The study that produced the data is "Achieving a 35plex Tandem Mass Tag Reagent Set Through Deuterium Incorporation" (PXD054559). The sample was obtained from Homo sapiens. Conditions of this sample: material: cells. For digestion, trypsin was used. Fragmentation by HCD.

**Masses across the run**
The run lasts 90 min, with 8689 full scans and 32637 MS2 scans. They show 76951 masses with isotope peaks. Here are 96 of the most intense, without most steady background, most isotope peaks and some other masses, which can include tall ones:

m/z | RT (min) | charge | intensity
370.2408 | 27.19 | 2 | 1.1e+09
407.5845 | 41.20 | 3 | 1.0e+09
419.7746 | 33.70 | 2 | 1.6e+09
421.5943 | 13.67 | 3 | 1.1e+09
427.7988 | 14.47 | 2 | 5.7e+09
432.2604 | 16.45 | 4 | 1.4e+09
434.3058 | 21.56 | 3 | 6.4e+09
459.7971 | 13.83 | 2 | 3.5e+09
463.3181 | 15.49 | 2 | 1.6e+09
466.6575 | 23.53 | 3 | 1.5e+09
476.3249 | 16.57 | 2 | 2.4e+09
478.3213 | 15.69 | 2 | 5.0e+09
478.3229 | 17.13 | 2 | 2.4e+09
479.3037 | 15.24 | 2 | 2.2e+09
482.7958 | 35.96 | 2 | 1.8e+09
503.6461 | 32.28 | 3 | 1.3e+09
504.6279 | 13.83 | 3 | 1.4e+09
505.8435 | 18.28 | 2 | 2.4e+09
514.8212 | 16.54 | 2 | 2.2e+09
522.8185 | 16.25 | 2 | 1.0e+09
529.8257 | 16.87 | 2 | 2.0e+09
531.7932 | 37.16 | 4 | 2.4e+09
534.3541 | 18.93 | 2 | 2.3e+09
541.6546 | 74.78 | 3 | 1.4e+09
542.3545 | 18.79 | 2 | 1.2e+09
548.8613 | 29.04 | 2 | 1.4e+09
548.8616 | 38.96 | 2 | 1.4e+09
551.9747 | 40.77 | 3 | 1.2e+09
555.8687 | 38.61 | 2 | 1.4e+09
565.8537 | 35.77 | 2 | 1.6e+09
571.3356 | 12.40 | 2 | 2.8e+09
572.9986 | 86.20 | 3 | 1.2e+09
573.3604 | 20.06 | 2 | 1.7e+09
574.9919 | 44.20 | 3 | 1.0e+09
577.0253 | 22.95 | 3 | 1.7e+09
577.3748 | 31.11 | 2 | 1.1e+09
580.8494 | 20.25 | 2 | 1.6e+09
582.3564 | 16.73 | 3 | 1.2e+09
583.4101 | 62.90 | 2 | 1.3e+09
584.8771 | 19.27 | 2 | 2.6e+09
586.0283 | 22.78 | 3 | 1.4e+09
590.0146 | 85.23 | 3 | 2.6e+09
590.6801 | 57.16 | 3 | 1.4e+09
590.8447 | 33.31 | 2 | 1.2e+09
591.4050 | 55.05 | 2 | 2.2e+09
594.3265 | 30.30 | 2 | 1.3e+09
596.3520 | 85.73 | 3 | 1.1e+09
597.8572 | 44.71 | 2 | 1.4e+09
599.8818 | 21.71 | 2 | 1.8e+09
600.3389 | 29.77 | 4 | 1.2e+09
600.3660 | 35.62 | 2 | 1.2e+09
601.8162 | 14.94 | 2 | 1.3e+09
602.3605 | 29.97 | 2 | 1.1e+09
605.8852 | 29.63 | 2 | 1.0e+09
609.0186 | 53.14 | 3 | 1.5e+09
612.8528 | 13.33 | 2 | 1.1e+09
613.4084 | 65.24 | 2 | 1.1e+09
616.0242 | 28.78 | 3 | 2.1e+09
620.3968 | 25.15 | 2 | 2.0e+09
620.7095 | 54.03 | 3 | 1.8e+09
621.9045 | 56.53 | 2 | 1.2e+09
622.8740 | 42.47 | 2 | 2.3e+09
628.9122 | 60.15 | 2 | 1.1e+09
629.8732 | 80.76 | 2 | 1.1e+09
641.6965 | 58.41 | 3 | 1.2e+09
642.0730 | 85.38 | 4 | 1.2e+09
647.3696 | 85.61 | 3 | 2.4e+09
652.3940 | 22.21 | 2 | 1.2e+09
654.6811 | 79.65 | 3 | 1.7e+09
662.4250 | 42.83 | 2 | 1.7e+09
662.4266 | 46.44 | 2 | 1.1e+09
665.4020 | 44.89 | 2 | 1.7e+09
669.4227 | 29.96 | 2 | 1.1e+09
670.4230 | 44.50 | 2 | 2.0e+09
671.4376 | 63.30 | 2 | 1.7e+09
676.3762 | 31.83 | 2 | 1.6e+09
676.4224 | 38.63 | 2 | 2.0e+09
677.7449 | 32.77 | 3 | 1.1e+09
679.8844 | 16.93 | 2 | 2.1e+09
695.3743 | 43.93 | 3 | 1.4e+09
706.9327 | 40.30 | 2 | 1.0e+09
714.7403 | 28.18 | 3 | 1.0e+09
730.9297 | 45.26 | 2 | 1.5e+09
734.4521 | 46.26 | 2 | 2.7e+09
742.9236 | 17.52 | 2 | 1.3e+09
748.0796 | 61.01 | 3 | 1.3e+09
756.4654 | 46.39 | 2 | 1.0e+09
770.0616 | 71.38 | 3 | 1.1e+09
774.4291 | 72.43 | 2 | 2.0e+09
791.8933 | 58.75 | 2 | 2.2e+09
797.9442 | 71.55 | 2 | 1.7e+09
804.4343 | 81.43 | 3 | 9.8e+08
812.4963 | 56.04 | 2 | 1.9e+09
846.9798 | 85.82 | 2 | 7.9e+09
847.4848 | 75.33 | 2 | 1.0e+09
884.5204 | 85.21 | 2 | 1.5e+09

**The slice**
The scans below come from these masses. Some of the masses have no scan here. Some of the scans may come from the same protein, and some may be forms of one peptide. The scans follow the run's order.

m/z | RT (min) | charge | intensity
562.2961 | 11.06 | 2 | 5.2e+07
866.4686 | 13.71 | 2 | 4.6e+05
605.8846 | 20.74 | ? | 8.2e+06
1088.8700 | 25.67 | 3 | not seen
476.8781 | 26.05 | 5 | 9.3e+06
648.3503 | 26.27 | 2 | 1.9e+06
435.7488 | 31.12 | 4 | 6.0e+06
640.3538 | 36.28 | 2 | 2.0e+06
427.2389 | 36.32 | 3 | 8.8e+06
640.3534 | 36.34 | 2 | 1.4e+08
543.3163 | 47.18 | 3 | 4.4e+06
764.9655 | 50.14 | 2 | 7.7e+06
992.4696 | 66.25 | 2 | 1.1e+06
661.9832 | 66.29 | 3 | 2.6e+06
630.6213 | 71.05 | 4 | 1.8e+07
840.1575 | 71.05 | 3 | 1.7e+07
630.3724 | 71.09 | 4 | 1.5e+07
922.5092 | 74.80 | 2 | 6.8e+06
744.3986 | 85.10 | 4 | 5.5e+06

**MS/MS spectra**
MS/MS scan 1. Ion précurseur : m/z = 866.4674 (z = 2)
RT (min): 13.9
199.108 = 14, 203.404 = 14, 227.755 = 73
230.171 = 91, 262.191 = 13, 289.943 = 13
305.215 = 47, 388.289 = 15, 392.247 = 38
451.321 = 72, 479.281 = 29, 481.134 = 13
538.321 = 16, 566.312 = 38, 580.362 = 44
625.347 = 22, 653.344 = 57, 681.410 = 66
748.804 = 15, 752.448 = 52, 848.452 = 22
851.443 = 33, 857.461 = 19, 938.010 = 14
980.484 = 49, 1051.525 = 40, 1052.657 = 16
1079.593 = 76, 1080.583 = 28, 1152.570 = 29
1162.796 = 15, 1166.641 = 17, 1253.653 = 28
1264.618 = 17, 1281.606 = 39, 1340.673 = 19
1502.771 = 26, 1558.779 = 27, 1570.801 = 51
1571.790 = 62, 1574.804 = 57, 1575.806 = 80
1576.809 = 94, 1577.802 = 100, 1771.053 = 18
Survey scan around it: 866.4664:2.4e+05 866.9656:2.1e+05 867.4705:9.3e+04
Call: [TMTpro]-SSSSPTEATEK[TMTpro]
Match probability: 99%
From: C-type mannose receptor 2 (MRC2, Q9UBG0)
Fragment annotation:
y1+: 451.321
y2+: 580.362
y3+: 681.410
y4+: 752.448
y7+: 1079.593
y9+: 1253.653
y10+: 1340.673
b1+: 392.247
b2+: 479.281
b3+: 566.312
b4+: 653.344
b6+: 851.443
b7+: 980.484
b8+: 1051.525
b9+: 1152.570
b10+: 1281.606
a3+: 538.321
a4+: 625.347
prec-H2O++: 857.461
PT internal: 199.108
whole tag: 305.215

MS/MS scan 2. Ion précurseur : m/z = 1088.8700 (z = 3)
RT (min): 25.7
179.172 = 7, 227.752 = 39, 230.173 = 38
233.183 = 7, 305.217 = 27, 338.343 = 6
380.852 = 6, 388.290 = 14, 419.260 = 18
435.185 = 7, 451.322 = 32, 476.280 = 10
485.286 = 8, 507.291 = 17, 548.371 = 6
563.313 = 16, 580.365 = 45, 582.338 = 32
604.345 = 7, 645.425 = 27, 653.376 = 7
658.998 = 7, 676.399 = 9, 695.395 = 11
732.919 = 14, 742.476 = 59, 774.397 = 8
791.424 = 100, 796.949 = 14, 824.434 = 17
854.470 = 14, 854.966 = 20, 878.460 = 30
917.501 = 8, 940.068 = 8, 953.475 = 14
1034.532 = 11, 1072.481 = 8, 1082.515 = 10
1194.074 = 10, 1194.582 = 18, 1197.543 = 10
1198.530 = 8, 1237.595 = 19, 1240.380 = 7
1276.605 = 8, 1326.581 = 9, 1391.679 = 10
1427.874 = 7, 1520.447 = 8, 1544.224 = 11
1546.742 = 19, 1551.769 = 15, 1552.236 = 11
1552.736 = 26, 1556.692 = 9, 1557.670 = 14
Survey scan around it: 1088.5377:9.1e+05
Call: [TMTpro]-NGSLDSPGK[TMTpro]QDTEEDEEEDEK[TMTpro] with an M+1 precursor
Match probability: 98%
From: Nuclear migration protein nudC (NUDC, Q9Y266)
Fragment annotation:
y1+: 451.322
y2+: 580.365
y3+: 695.395
y4+: 824.434
y5+: 953.475
y6+: 1082.515
y7+: 1197.543
y8+: 1326.581
y10+: 1556.692
b1+: 419.260
b2+: 476.280
b3+: 563.313
b4+: 676.399
b5+: 791.424
b6+: 878.460
b9++: 732.919
b10++: 796.949
b11++: 854.470
b5-NH3+: 774.397
b18-NH3++: 1276.605
whole tag: 305.217
b11++ 13C: 854.966

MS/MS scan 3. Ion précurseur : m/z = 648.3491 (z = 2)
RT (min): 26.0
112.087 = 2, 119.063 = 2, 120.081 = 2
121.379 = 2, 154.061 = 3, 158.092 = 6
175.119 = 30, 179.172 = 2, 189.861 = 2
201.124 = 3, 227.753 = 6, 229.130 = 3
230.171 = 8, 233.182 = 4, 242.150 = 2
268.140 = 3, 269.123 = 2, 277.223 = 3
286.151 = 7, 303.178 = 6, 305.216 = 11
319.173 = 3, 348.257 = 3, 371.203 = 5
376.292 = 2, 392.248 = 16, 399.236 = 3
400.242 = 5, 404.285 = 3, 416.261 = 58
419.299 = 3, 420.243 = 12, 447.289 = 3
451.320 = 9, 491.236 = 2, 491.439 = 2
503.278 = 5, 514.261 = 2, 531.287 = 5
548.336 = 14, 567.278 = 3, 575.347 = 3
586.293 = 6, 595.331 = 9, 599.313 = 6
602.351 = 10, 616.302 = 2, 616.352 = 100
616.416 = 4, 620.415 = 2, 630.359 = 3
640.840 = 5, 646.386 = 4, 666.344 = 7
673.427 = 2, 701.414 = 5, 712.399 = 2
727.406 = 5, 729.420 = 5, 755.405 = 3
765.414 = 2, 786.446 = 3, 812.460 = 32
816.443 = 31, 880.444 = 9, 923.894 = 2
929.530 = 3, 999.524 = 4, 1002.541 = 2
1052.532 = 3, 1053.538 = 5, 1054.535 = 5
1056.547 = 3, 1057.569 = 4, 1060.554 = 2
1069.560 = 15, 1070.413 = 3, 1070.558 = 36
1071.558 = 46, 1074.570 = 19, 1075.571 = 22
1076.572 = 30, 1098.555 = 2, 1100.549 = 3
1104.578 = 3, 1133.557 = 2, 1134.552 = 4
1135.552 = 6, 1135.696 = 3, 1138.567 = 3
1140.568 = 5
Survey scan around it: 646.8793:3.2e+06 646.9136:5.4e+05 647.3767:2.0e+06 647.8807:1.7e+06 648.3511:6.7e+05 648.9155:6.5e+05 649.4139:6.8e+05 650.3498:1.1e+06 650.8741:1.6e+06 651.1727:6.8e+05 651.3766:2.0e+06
Call: [TMTpro]-DM[Oxidation]VVDIQR
Match probability: 99%
From: Nuclear migration protein nudC (NUDC, Q9Y266)
Fragment annotation:
y1+: 175.119
y2+: 303.178
y3+: 416.261
y4+: 531.287
y5+: 630.359
y6+: 729.420
b1+: 420.243
b2+: 567.278
b3+: 666.344
b4+: 765.414
b5+: 880.444
y1-NH3+: 158.092
y2-NH3+: 286.151
y3-NH3+: 399.236
y4-NH3+: 514.261
y6-NH3+: 712.399
y7-CH4SO+: 812.460
b2-CH4SO+: 503.278
b3-CH4SO+: 602.351
b4-CH4SO+: 701.414
b5-CH4SO+: 816.443
b6-CH4SO+: 929.530
a1+: 392.248
prec-CH4SO++: 616.352
imm. R-NH3: 112.087
whole tag: 305.216

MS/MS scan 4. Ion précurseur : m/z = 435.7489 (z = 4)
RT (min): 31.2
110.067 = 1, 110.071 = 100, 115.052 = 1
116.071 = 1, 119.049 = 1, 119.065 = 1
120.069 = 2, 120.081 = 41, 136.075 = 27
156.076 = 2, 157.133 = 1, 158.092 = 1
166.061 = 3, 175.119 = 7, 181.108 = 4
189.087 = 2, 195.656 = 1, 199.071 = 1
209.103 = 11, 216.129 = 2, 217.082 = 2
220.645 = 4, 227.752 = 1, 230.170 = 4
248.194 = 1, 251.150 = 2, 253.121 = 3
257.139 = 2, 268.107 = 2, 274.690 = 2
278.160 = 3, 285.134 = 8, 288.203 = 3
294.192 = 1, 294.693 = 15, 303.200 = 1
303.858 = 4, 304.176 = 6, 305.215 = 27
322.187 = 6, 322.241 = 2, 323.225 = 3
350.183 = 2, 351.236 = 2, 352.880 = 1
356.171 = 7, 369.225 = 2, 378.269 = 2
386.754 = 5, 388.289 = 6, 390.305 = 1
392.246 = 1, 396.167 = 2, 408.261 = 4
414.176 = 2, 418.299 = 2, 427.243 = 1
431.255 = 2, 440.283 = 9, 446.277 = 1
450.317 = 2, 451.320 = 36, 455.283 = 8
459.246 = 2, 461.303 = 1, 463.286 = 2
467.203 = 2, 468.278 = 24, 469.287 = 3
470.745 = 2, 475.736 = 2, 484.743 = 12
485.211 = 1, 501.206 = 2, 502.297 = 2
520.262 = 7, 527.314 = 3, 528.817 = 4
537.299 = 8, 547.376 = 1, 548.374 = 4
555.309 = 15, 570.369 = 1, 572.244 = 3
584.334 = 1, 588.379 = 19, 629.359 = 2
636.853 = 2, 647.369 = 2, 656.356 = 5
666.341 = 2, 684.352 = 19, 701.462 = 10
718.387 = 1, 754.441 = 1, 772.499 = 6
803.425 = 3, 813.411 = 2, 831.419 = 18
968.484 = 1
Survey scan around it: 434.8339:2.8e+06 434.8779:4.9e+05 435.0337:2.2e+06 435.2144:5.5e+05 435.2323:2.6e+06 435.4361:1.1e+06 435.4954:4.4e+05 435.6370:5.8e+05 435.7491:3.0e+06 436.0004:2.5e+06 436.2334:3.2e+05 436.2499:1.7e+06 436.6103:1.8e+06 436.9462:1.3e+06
Call: [TMTpro]-YSEFHALHK[TMTpro]
Match probability: 99%
From: Sorting nexin-22 (SNX22, Q96L94) (or a close relative)
Fragment annotation:
y1+: 451.320
y2+: 588.379
y2++: 294.693
y3+: 701.462
y3++: 351.236
y4+: 772.499
y4++: 386.754
y5++: 455.283
y5+++: 303.858
y6++: 528.817
y6+++: 352.880
y8++: 636.853
b1+: 468.278
b2+: 555.309
b3+: 684.352
b4+: 831.419
b5+: 968.484
b5++: 484.743
b6++: 520.262
y2-H2O+: 570.369
y7-H2O++: 584.334
b2-H2O+: 537.299
b3-H2O+: 666.341
b4-H2O+: 813.411
b5-H2O++: 475.736
a1+: 440.283
a2+: 527.314
a3+: 656.356
a4+: 803.425
HA-CO internal: 181.108
SE-CO internal: 189.087
SE-H2O internal: 199.071
HA internal: 209.103
SE internal: 217.082
LH internal: 251.150
FH-CO internal: 257.139
FH internal: 285.134
HAL internal: 322.187
FHA internal: 356.171
EFH-H2O internal: 396.167
EFH internal: 414.176
HALH internal: 459.246
EFHA internal: 485.211
SEFH internal: 501.206
imm. H: 110.071
imm. F: 120.081
imm. Y: 136.075
whole tag: 305.215

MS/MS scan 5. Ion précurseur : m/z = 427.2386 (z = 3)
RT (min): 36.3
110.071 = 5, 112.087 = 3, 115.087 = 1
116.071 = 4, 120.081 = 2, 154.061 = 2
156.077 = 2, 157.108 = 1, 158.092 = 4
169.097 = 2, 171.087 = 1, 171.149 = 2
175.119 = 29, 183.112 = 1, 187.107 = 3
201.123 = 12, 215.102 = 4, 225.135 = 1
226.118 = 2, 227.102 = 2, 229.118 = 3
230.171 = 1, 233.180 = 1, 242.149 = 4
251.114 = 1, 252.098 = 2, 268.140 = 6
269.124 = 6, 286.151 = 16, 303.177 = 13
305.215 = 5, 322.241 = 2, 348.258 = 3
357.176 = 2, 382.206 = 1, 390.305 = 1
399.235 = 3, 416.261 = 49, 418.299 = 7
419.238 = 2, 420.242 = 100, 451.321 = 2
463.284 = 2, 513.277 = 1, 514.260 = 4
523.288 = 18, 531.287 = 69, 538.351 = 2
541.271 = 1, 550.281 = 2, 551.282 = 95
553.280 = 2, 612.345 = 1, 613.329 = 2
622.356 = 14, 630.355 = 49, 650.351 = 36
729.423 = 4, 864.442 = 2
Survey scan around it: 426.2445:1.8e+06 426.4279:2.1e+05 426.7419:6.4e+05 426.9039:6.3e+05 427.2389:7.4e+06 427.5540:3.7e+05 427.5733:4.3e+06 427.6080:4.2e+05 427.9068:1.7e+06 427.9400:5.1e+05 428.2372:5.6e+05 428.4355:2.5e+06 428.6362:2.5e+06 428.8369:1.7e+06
Against scan 3, the neutral mass is about 15.99 Da lighter. Shared peaks include scan 3's b1+, y1+, y2+, y3+, y4+, y5+ and y6+. Shifted by that mass: scan 3's b2+ to 551.282, b3+ to 650.351, b5+ to 864.442.
Call: [TMTpro]-DMVVDIQR
Match probability: 99%
From: Nuclear migration protein nudC (NUDC, Q9Y266)
Fragment annotation:
y1+: 175.119
y2+: 303.177
y3+: 416.261
y4+: 531.287
y5+: 630.355
y6+: 729.423
b1+: 420.242
b2+: 551.282
b3+: 650.351
b5+: 864.442
y1-H2O+: 157.108
y1-NH3+: 158.092
y2-NH3+: 286.151
y3-NH3+: 399.235
y4-H2O+: 513.277
y4-NH3+: 514.260
y5-H2O+: 612.345
y5-NH3+: 613.329
a2+: 523.288
a3+: 622.356
VD-CO internal: 187.107
DI-CO internal: 201.123
VD internal: 215.102
DI internal: 229.118
IQ internal: 242.149
DIQ internal: 357.176
imm. R-NH3: 112.087
whole tag: 305.215

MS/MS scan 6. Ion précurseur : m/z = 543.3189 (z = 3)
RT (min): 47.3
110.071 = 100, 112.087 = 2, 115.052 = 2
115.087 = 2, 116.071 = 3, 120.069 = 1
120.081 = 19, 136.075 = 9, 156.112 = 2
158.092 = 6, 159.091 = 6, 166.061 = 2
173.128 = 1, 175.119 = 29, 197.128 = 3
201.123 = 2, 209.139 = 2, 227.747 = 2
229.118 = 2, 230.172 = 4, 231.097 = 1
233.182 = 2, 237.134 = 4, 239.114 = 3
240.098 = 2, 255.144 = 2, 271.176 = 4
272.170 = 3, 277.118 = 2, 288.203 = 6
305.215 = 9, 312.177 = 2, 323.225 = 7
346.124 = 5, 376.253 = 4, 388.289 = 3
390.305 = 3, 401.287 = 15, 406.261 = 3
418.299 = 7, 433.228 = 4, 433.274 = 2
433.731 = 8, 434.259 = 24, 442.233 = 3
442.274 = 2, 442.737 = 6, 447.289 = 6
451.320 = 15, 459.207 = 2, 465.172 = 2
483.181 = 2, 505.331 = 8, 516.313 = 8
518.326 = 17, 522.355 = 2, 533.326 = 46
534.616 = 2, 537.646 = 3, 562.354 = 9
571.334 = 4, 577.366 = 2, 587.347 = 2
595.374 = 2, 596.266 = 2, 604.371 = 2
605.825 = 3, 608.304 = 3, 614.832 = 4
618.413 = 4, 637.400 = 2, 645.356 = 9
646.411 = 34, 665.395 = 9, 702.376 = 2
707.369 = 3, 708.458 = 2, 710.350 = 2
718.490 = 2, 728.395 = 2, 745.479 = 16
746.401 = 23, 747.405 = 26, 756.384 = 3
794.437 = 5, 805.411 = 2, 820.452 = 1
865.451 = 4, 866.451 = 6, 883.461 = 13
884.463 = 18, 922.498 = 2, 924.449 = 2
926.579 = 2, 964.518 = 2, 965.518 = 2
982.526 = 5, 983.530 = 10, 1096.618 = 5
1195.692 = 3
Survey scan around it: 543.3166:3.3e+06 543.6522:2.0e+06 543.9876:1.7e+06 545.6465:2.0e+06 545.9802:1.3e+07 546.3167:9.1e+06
Call: [TMTpro]-EVIVHTEDIIR
Match probability: 99%
From: Exocyst complex component 6 (EXOC6, Q8TAG9)
Fragment annotation:
y1+: 175.119
y2+: 288.203
y3+: 401.287
y4+: 516.313
y5+: 645.356
y6+: 746.401
y7+: 883.461
y7++: 442.233
y8+: 982.526
b1+: 434.259
b2+: 533.326
b3+: 646.411
b4+: 745.479
y1-NH3+: 158.092
y2-NH3+: 271.176
y6-H2O+: 728.395
y7-H2O+: 865.451
y7-H2O++: 433.228
y8-H2O+: 964.518
y8-NH3+: 965.518
a1+: 406.261
a2+: 505.331
a3+: 618.413
prec-NH3+++: 537.646
DI-CO internal: 201.123
VH-CO internal: 209.139
DI internal: 229.118
TE internal: 231.097
VH internal: 237.134
HT internal: 239.114
TED internal: 346.124
TEDI internal: 459.207
HTED internal: 483.181
imm. H: 110.071
imm. R-NH3: 112.087
whole tag: 305.215

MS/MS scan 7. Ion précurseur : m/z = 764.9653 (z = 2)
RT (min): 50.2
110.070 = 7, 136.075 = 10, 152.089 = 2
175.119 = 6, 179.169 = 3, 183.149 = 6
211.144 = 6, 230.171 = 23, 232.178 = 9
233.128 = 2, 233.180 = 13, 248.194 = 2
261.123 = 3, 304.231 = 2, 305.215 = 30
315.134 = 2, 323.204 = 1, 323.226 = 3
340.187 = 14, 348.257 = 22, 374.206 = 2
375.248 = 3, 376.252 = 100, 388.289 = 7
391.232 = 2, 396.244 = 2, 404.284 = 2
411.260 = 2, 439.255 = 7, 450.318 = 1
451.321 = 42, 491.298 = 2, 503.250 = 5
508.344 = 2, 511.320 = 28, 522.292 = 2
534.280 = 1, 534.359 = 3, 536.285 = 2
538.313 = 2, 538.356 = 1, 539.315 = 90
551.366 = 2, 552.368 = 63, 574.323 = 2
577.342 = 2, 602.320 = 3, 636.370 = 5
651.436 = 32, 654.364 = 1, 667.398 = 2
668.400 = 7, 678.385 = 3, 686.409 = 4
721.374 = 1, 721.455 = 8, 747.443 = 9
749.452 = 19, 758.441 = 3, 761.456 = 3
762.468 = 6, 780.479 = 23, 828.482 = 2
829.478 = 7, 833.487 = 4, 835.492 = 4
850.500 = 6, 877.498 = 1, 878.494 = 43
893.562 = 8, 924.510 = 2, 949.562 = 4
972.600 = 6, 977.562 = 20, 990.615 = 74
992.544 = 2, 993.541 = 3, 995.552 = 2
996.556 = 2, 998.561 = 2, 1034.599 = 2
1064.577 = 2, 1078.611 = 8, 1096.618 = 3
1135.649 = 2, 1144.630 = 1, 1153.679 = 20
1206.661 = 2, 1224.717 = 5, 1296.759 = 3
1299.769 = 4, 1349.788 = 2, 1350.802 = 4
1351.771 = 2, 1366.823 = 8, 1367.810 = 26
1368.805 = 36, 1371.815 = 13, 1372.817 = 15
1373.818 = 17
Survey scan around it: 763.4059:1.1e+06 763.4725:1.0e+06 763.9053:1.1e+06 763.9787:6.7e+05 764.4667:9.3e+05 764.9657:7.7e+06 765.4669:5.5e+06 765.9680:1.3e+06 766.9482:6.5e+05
Call: [TMTpro]-AYPLEVTK[TMTpro]
Match probability: 99%
From: General transcription and DNA repair factor IIH helicase subunit XPD (ERCC2, P18074)
Fragment annotation:
y1+: 451.321
y2+: 552.368
y3+: 651.436
y4+: 780.479
y5+: 893.562
y6+: 990.615
y7+: 1153.679
y7++: 577.342
b1+: 376.252
b2+: 539.315
b3+: 636.370
b4+: 749.452
b5+: 878.494
b6+: 977.562
b7+: 1078.611
y2-H2O+: 534.359
y4-H2O+: 762.468
y6-H2O+: 972.600
a1+: 348.257
a2+: 511.320
a4+: 721.455
a5+: 850.500
a6+: 949.562
PL-CO internal: 183.149
PL internal: 211.144
YP-CO internal: 233.128
YP internal: 261.123
PLE internal: 340.187
YPL internal: 374.206
PLEV internal: 439.255
YPLE internal: 503.250
imm. Y: 136.075
whole tag: 305.215

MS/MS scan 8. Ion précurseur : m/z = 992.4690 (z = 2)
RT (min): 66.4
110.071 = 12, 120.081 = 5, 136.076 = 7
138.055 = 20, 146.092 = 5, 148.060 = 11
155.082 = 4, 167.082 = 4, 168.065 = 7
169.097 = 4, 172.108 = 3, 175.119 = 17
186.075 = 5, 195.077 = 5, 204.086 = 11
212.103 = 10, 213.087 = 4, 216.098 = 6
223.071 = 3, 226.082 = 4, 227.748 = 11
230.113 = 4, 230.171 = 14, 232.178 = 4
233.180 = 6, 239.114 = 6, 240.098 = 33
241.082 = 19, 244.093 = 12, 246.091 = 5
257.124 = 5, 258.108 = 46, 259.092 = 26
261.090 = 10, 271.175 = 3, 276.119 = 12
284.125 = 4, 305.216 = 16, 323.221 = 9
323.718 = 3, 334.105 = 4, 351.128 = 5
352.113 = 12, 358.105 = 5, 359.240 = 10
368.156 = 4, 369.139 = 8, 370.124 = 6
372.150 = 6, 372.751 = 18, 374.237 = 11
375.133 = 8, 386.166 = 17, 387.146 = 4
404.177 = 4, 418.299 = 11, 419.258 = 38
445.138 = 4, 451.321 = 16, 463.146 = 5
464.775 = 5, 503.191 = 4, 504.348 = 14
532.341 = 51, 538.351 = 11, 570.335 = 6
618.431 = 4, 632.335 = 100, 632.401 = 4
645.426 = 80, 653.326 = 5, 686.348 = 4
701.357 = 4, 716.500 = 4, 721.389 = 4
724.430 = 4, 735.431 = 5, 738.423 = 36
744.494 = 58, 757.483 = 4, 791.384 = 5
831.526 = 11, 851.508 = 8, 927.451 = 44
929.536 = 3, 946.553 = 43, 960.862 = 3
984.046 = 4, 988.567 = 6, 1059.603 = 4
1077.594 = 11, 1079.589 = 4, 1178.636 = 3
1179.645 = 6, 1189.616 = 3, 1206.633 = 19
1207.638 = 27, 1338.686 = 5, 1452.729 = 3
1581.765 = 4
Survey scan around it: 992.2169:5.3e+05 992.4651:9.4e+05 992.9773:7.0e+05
Call: [TMTpro]-NILVSDMEMNEQQE
Match probability: 99%
From: C-type mannose receptor 2 (MRC2, Q9UBG0)
Fragment annotation:
y1+: 148.060
y2+: 276.119
y3+: 404.177
b1+: 419.258
b2+: 532.341
b3+: 645.426
b4+: 744.494
b5+: 831.526
b6+: 946.553
b7+: 1077.594
b8+: 1206.633
y2-H2O+: 258.108
y2-NH3+: 259.092
y3-H2O+: 386.166
b8-NH3+: 1189.616
a2+: 504.348
a4+: 716.500
a8+: 1178.636
SDM internal: 334.105
NEQ internal: 372.150
EMN internal: 375.133
SDME internal: 463.146
MNEQ internal: 503.191
whole tag: 305.216
b8+ 13C: 1207.638

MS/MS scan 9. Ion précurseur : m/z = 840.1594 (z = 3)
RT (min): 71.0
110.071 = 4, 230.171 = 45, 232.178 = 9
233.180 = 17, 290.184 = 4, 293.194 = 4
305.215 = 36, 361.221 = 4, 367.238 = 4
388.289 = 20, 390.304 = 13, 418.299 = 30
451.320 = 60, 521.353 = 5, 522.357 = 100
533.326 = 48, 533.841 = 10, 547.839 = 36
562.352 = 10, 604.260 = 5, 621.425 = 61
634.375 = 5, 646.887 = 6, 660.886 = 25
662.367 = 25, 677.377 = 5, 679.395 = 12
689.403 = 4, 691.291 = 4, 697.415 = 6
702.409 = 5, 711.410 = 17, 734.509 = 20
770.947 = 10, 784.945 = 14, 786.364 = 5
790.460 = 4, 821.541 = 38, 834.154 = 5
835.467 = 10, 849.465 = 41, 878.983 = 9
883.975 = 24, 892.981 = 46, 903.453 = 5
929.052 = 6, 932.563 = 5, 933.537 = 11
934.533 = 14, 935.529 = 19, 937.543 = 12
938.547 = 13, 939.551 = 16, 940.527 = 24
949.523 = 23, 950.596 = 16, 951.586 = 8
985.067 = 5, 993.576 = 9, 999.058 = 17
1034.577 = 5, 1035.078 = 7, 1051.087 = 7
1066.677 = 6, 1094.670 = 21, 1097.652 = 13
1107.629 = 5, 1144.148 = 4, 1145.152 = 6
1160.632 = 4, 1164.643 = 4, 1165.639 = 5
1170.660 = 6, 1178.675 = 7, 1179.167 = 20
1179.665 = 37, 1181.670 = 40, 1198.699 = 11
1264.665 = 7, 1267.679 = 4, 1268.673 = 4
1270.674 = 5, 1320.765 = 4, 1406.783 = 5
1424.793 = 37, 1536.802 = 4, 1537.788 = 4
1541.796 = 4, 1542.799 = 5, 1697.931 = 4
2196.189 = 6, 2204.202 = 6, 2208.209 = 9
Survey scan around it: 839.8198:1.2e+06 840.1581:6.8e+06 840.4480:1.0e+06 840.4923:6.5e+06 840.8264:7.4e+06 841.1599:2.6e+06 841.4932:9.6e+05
Call: [TMTpro]-IDEK[TMTpro]PETFESLVAK[TMTpro]
Match probability: 99%
From: Kanadaptin (SLC4A1AP, Q9BWU0)
Fragment annotation:
y1+: 451.320
y2+: 522.357
y3+: 621.425
y4+: 734.509
y5+: 821.541
y7+: 1097.652
y8+: 1198.699
y10+: 1424.793
y11++: 929.052
y12++: 993.576
y13++: 1051.087
b1+: 418.299
b2+: 533.326
b3+: 662.367
b4+: 1094.670
b4++: 547.839
b6+: 1320.765
b6++: 660.886
b7++: 711.410
b8++: 784.945
b9+: 1697.931
b9++: 849.465
b10++: 892.981
b11++: 949.523
b12++: 999.058
b13++: 1034.577
y8-NH3+: 1181.670
y10-H2O+: 1406.783
y12-NH3++: 985.067
b7-H2O++: 702.409
b10-H2O++: 883.975
a1+: 390.304
a3+: 634.375
a4+: 1066.677
prec-H2O+++: 834.154
EK[TMTpro] internal: 562.352
PETFE internal: 604.260
DEK[TMTpro] internal: 677.377
PETFES internal: 691.291
whole tag: 305.215
b13++ 13C: 1035.078

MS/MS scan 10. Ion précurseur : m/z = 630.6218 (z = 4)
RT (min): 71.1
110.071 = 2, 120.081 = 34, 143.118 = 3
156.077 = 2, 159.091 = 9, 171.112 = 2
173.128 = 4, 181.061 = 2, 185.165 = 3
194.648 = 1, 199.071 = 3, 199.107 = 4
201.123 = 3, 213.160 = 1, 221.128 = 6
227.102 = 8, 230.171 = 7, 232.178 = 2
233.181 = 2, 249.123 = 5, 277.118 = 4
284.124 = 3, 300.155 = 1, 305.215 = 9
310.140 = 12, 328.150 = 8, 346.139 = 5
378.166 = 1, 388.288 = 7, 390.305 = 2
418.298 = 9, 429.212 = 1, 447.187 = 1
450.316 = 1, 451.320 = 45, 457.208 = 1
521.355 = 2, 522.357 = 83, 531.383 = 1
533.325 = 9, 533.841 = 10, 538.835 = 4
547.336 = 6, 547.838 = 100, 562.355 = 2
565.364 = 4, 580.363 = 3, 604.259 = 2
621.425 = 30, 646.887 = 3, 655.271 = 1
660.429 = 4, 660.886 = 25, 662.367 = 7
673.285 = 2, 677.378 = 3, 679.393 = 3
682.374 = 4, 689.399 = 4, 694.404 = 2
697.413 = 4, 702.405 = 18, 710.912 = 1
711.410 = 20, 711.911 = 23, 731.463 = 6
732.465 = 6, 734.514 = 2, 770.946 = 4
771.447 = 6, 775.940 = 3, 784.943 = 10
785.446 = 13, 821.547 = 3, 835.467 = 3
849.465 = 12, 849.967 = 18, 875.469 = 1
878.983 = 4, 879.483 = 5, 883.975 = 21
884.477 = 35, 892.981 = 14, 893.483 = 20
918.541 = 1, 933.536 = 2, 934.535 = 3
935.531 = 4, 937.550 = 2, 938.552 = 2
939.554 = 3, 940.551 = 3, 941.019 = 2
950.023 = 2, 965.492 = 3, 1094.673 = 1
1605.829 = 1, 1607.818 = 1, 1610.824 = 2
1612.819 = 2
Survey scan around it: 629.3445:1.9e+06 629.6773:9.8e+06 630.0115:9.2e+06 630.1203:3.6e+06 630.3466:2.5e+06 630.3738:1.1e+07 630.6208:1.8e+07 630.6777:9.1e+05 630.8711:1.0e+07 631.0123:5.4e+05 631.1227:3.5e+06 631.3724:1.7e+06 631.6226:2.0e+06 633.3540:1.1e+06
Call: [TMTpro]-IDEK[TMTpro]PETFESLVAK[TMTpro] with an M+1 precursor
Match probability: 99%
From: Kanadaptin (SLC4A1AP, Q9BWU0)
Fragment annotation:
y1+: 451.320
y2+: 522.357
y3+: 621.425
y4+: 734.514
y5+: 821.547
b1+: 418.298
b2+: 533.325
b3+: 662.367
b4+: 1094.673
b4++: 547.838
b6++: 660.886
b7++: 711.410
b8++: 784.943
b9++: 849.465
b10++: 892.981
b4-H2O++: 538.835
b7-H2O++: 702.405
b8-H2O++: 775.940
b10-H2O++: 883.975
b11-NH3++: 941.019
a1+: 390.305
VA-CO internal: 143.118
VA internal: 171.112
SL-CO internal: 173.128
LV-CO internal: 185.165
PE-CO internal: 199.107
SL internal: 201.123
LV internal: 213.160
TF-CO internal: 221.128
PE internal: 227.102
TF internal: 249.123
FE internal: 277.118
PET-H2O internal: 310.140
PET internal: 328.150
ETF internal: 378.166
EK[TMTpro] internal: 562.355
PETFE internal: 604.259
DEK[TMTpro] internal: 677.378
imm. F: 120.081
whole tag: 305.215
b7++ 13C: 711.911
b8++ 13C: 785.446
b9++ 13C: 849.967
b10-H2O++ 13C: 884.477
b10++ 13C: 893.483

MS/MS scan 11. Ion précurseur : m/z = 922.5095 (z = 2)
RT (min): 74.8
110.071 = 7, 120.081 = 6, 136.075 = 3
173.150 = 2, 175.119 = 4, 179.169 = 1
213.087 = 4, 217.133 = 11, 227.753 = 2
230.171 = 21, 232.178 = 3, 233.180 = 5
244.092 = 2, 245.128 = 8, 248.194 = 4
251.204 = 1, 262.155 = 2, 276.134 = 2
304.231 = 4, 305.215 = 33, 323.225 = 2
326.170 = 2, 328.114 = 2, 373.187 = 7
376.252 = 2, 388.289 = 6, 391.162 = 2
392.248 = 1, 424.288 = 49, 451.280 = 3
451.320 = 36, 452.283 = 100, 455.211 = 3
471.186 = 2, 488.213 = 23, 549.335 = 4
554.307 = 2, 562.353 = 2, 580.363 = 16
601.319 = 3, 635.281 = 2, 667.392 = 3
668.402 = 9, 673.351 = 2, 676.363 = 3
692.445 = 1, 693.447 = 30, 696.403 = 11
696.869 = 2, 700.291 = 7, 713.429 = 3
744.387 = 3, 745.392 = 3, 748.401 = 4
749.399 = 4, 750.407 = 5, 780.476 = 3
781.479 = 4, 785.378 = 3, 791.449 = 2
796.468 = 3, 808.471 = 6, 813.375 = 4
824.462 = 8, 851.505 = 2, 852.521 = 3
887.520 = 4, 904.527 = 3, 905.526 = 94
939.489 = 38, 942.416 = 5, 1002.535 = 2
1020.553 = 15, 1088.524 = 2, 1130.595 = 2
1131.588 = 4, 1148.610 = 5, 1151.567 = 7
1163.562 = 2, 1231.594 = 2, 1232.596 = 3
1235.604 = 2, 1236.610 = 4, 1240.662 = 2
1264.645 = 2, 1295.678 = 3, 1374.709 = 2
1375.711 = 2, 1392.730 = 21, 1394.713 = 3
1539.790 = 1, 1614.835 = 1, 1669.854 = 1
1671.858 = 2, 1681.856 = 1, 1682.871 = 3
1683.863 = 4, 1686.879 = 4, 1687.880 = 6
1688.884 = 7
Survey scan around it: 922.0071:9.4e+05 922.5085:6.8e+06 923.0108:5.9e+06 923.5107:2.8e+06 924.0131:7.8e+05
Call: [TMTpro]-FPFQDPDLEK[TMTpro]
Match probability: 99%
From: Exocyst complex component 6 (EXOC6, Q8TAG9)
Fragment annotation:
y1+: 451.320
y2+: 580.363
y3+: 693.447
y4+: 808.471
y5+: 905.526
y6+: 1020.553
y7+: 1148.610
y8+: 1295.678
y9+: 1392.730
y9++: 696.869
b1+: 452.283
b2+: 549.335
b3+: 696.403
b4+: 824.462
b5+: 939.489
b7+: 1151.567
b8+: 1264.645
y2-H2O+: 562.353
y4-NH3+: 791.449
y5-H2O+: 887.520
y6-H2O+: 1002.535
y7-H2O+: 1130.595
y7-NH3+: 1131.588
y9-H2O+: 1374.709
a1+: 424.288
a3+: 668.402
a4+: 796.468
DP internal: 213.087
PF-CO internal: 217.133
QD internal: 244.092
PF internal: 245.128
FQ internal: 276.134
PDL internal: 326.170
DPD internal: 328.114
PFQ internal: 373.187
FQD internal: 391.162
PDLE internal: 455.211
PFQD internal: 488.213
PFQDPD internal: 700.291
imm. F: 120.081
whole tag: 305.215
y9-H2O+ 13C: 1375.711

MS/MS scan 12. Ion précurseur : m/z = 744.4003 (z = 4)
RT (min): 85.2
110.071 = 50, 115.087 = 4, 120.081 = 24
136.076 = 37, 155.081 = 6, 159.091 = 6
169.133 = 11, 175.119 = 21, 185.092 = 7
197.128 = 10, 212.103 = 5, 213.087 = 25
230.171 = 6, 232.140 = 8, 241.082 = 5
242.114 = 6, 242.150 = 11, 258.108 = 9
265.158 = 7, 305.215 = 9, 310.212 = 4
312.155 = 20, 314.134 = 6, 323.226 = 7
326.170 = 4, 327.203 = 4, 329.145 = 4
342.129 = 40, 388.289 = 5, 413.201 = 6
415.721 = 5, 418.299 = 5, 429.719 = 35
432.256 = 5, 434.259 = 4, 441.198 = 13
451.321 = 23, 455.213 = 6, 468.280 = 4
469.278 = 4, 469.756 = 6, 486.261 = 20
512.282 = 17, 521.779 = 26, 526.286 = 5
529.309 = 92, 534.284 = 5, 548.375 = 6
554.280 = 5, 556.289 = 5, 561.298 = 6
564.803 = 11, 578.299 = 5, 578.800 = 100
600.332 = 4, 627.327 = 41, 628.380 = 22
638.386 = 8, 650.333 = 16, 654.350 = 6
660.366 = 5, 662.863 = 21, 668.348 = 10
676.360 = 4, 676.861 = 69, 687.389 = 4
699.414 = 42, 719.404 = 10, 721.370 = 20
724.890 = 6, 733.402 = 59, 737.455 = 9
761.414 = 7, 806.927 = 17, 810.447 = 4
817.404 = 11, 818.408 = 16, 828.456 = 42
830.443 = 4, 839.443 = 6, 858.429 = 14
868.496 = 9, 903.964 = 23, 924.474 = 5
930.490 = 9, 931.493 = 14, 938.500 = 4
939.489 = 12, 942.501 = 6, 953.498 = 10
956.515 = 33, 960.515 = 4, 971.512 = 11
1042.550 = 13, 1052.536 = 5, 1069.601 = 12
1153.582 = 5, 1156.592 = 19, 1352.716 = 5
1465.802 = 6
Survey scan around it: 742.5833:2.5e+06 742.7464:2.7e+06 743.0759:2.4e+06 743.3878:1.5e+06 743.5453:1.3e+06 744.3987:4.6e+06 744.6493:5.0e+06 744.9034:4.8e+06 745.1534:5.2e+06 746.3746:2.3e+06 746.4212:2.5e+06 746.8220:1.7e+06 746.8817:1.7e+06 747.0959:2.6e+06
Call: [TMTpro]-ETDAHLANPVLPDEVLQEAVPGSIR
Match probability: 99%
From: General transcription and DNA repair factor IIH helicase subunit XPD (ERCC2, P18074)
Fragment annotation:
y1+: 175.119
y4+: 432.256
y5+: 529.309
y5++: 265.158
y6+: 628.380
y7+: 699.414
y8+: 828.456
y9+: 956.515
y10+: 1069.601
b1+: 434.259
b3+: 650.333
b4+: 721.370
b5+: 858.429
b5++: 429.719
b6+: 971.512
b6++: 486.261
b7+: 1042.550
b7++: 521.779
b8+: 1156.592
b8++: 578.800
b9++: 627.327
b10+: 1352.716
b10++: 676.861
b11+: 1465.802
b11++: 733.402
b13++: 839.443
b14++: 903.964
b15++: 953.498
y5-NH3+: 512.282
y8-H2O+: 810.447
y9-H2O+: 938.500
y9-NH3+: 939.489
y9-H2O++: 469.756
b10-NH3++: 668.348
b11-NH3++: 724.890
b13-H2O++: 830.443
PG internal: 155.081
PV-CO internal: 169.133
PD-CO internal: 185.092
PV internal: 197.128
NP internal: 212.103
PD internal: 213.087
PGS internal: 242.114
LQ internal: 242.150
QE internal: 258.108
PVL internal: 310.212
LPD internal: 326.170
QEA internal: 329.145
PDE internal: 342.129
PDEV internal: 441.198
LPDE internal: 455.213
PDEVL internal: 554.280
imm. H: 110.071
whole tag: 305.215

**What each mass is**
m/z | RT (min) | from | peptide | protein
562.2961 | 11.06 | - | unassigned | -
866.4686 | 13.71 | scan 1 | [TMTpro]-SSSSPTEATEK[TMTpro] | MRC2
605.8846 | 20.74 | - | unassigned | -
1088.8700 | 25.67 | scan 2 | [TMTpro]-NGSLDSPGK[TMTpro]QDTEEDEEEDEK[TMTpro] with an M+1 precursor | NUDC
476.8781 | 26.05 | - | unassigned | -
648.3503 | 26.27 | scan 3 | [TMTpro]-DM[Oxidation]VVDIQR | NUDC
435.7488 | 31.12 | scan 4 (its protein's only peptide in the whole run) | [TMTpro]-YSEFHALHK[TMTpro] | SNX22 (or a close relative) (rests on one peptide)
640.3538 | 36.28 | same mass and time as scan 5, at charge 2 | [TMTpro]-DMVVDIQR | NUDC
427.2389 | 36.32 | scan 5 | [TMTpro]-DMVVDIQR | NUDC
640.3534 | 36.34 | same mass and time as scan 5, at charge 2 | [TMTpro]-DMVVDIQR | NUDC
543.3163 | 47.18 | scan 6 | [TMTpro]-EVIVHTEDIIR | EXOC6
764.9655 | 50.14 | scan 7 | [TMTpro]-AYPLEVTK[TMTpro] | ERCC2
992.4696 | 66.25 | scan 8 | [TMTpro]-NILVSDMEMNEQQE | MRC2
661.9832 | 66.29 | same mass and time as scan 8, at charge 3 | [TMTpro]-NILVSDMEMNEQQE | MRC2
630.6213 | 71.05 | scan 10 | [TMTpro]-IDEK[TMTpro]PETFESLVAK[TMTpro] with an M+1 precursor | SLC4A1AP
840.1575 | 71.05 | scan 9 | [TMTpro]-IDEK[TMTpro]PETFESLVAK[TMTpro] | SLC4A1AP
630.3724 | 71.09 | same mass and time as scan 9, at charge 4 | [TMTpro]-IDEK[TMTpro]PETFESLVAK[TMTpro] | SLC4A1AP
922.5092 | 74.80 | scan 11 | [TMTpro]-FPFQDPDLEK[TMTpro] | EXOC6
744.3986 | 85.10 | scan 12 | [TMTpro]-ETDAHLANPVLPDEVLQEAVPGSIR | ERCC2

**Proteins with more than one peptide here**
- Scans 1 and 8: 2 peptides of C-type mannose receptor 2 (MRC2, Q9UBG0). These scans cover residues 1455-1479 of its 1479 residues.
- Scans 2, 3 and 5: 2 peptides of Nuclear migration protein nudC (NUDC, Q9Y266). These scans cover residues 134-154 and 197-204 of its 331 residues.
- Scans 6 and 11: 2 peptides of Exocyst complex component 6 (EXOC6, Q8TAG9). These scans cover residues 107-117 and 463-472 of its 804 residues.
- Scans 7 and 12: 2 peptides of General transcription and DNA repair factor IIH helicase subunit XPD (ERCC2, P18074). These scans cover residues 62-69 and 300-324 of its 760 residues.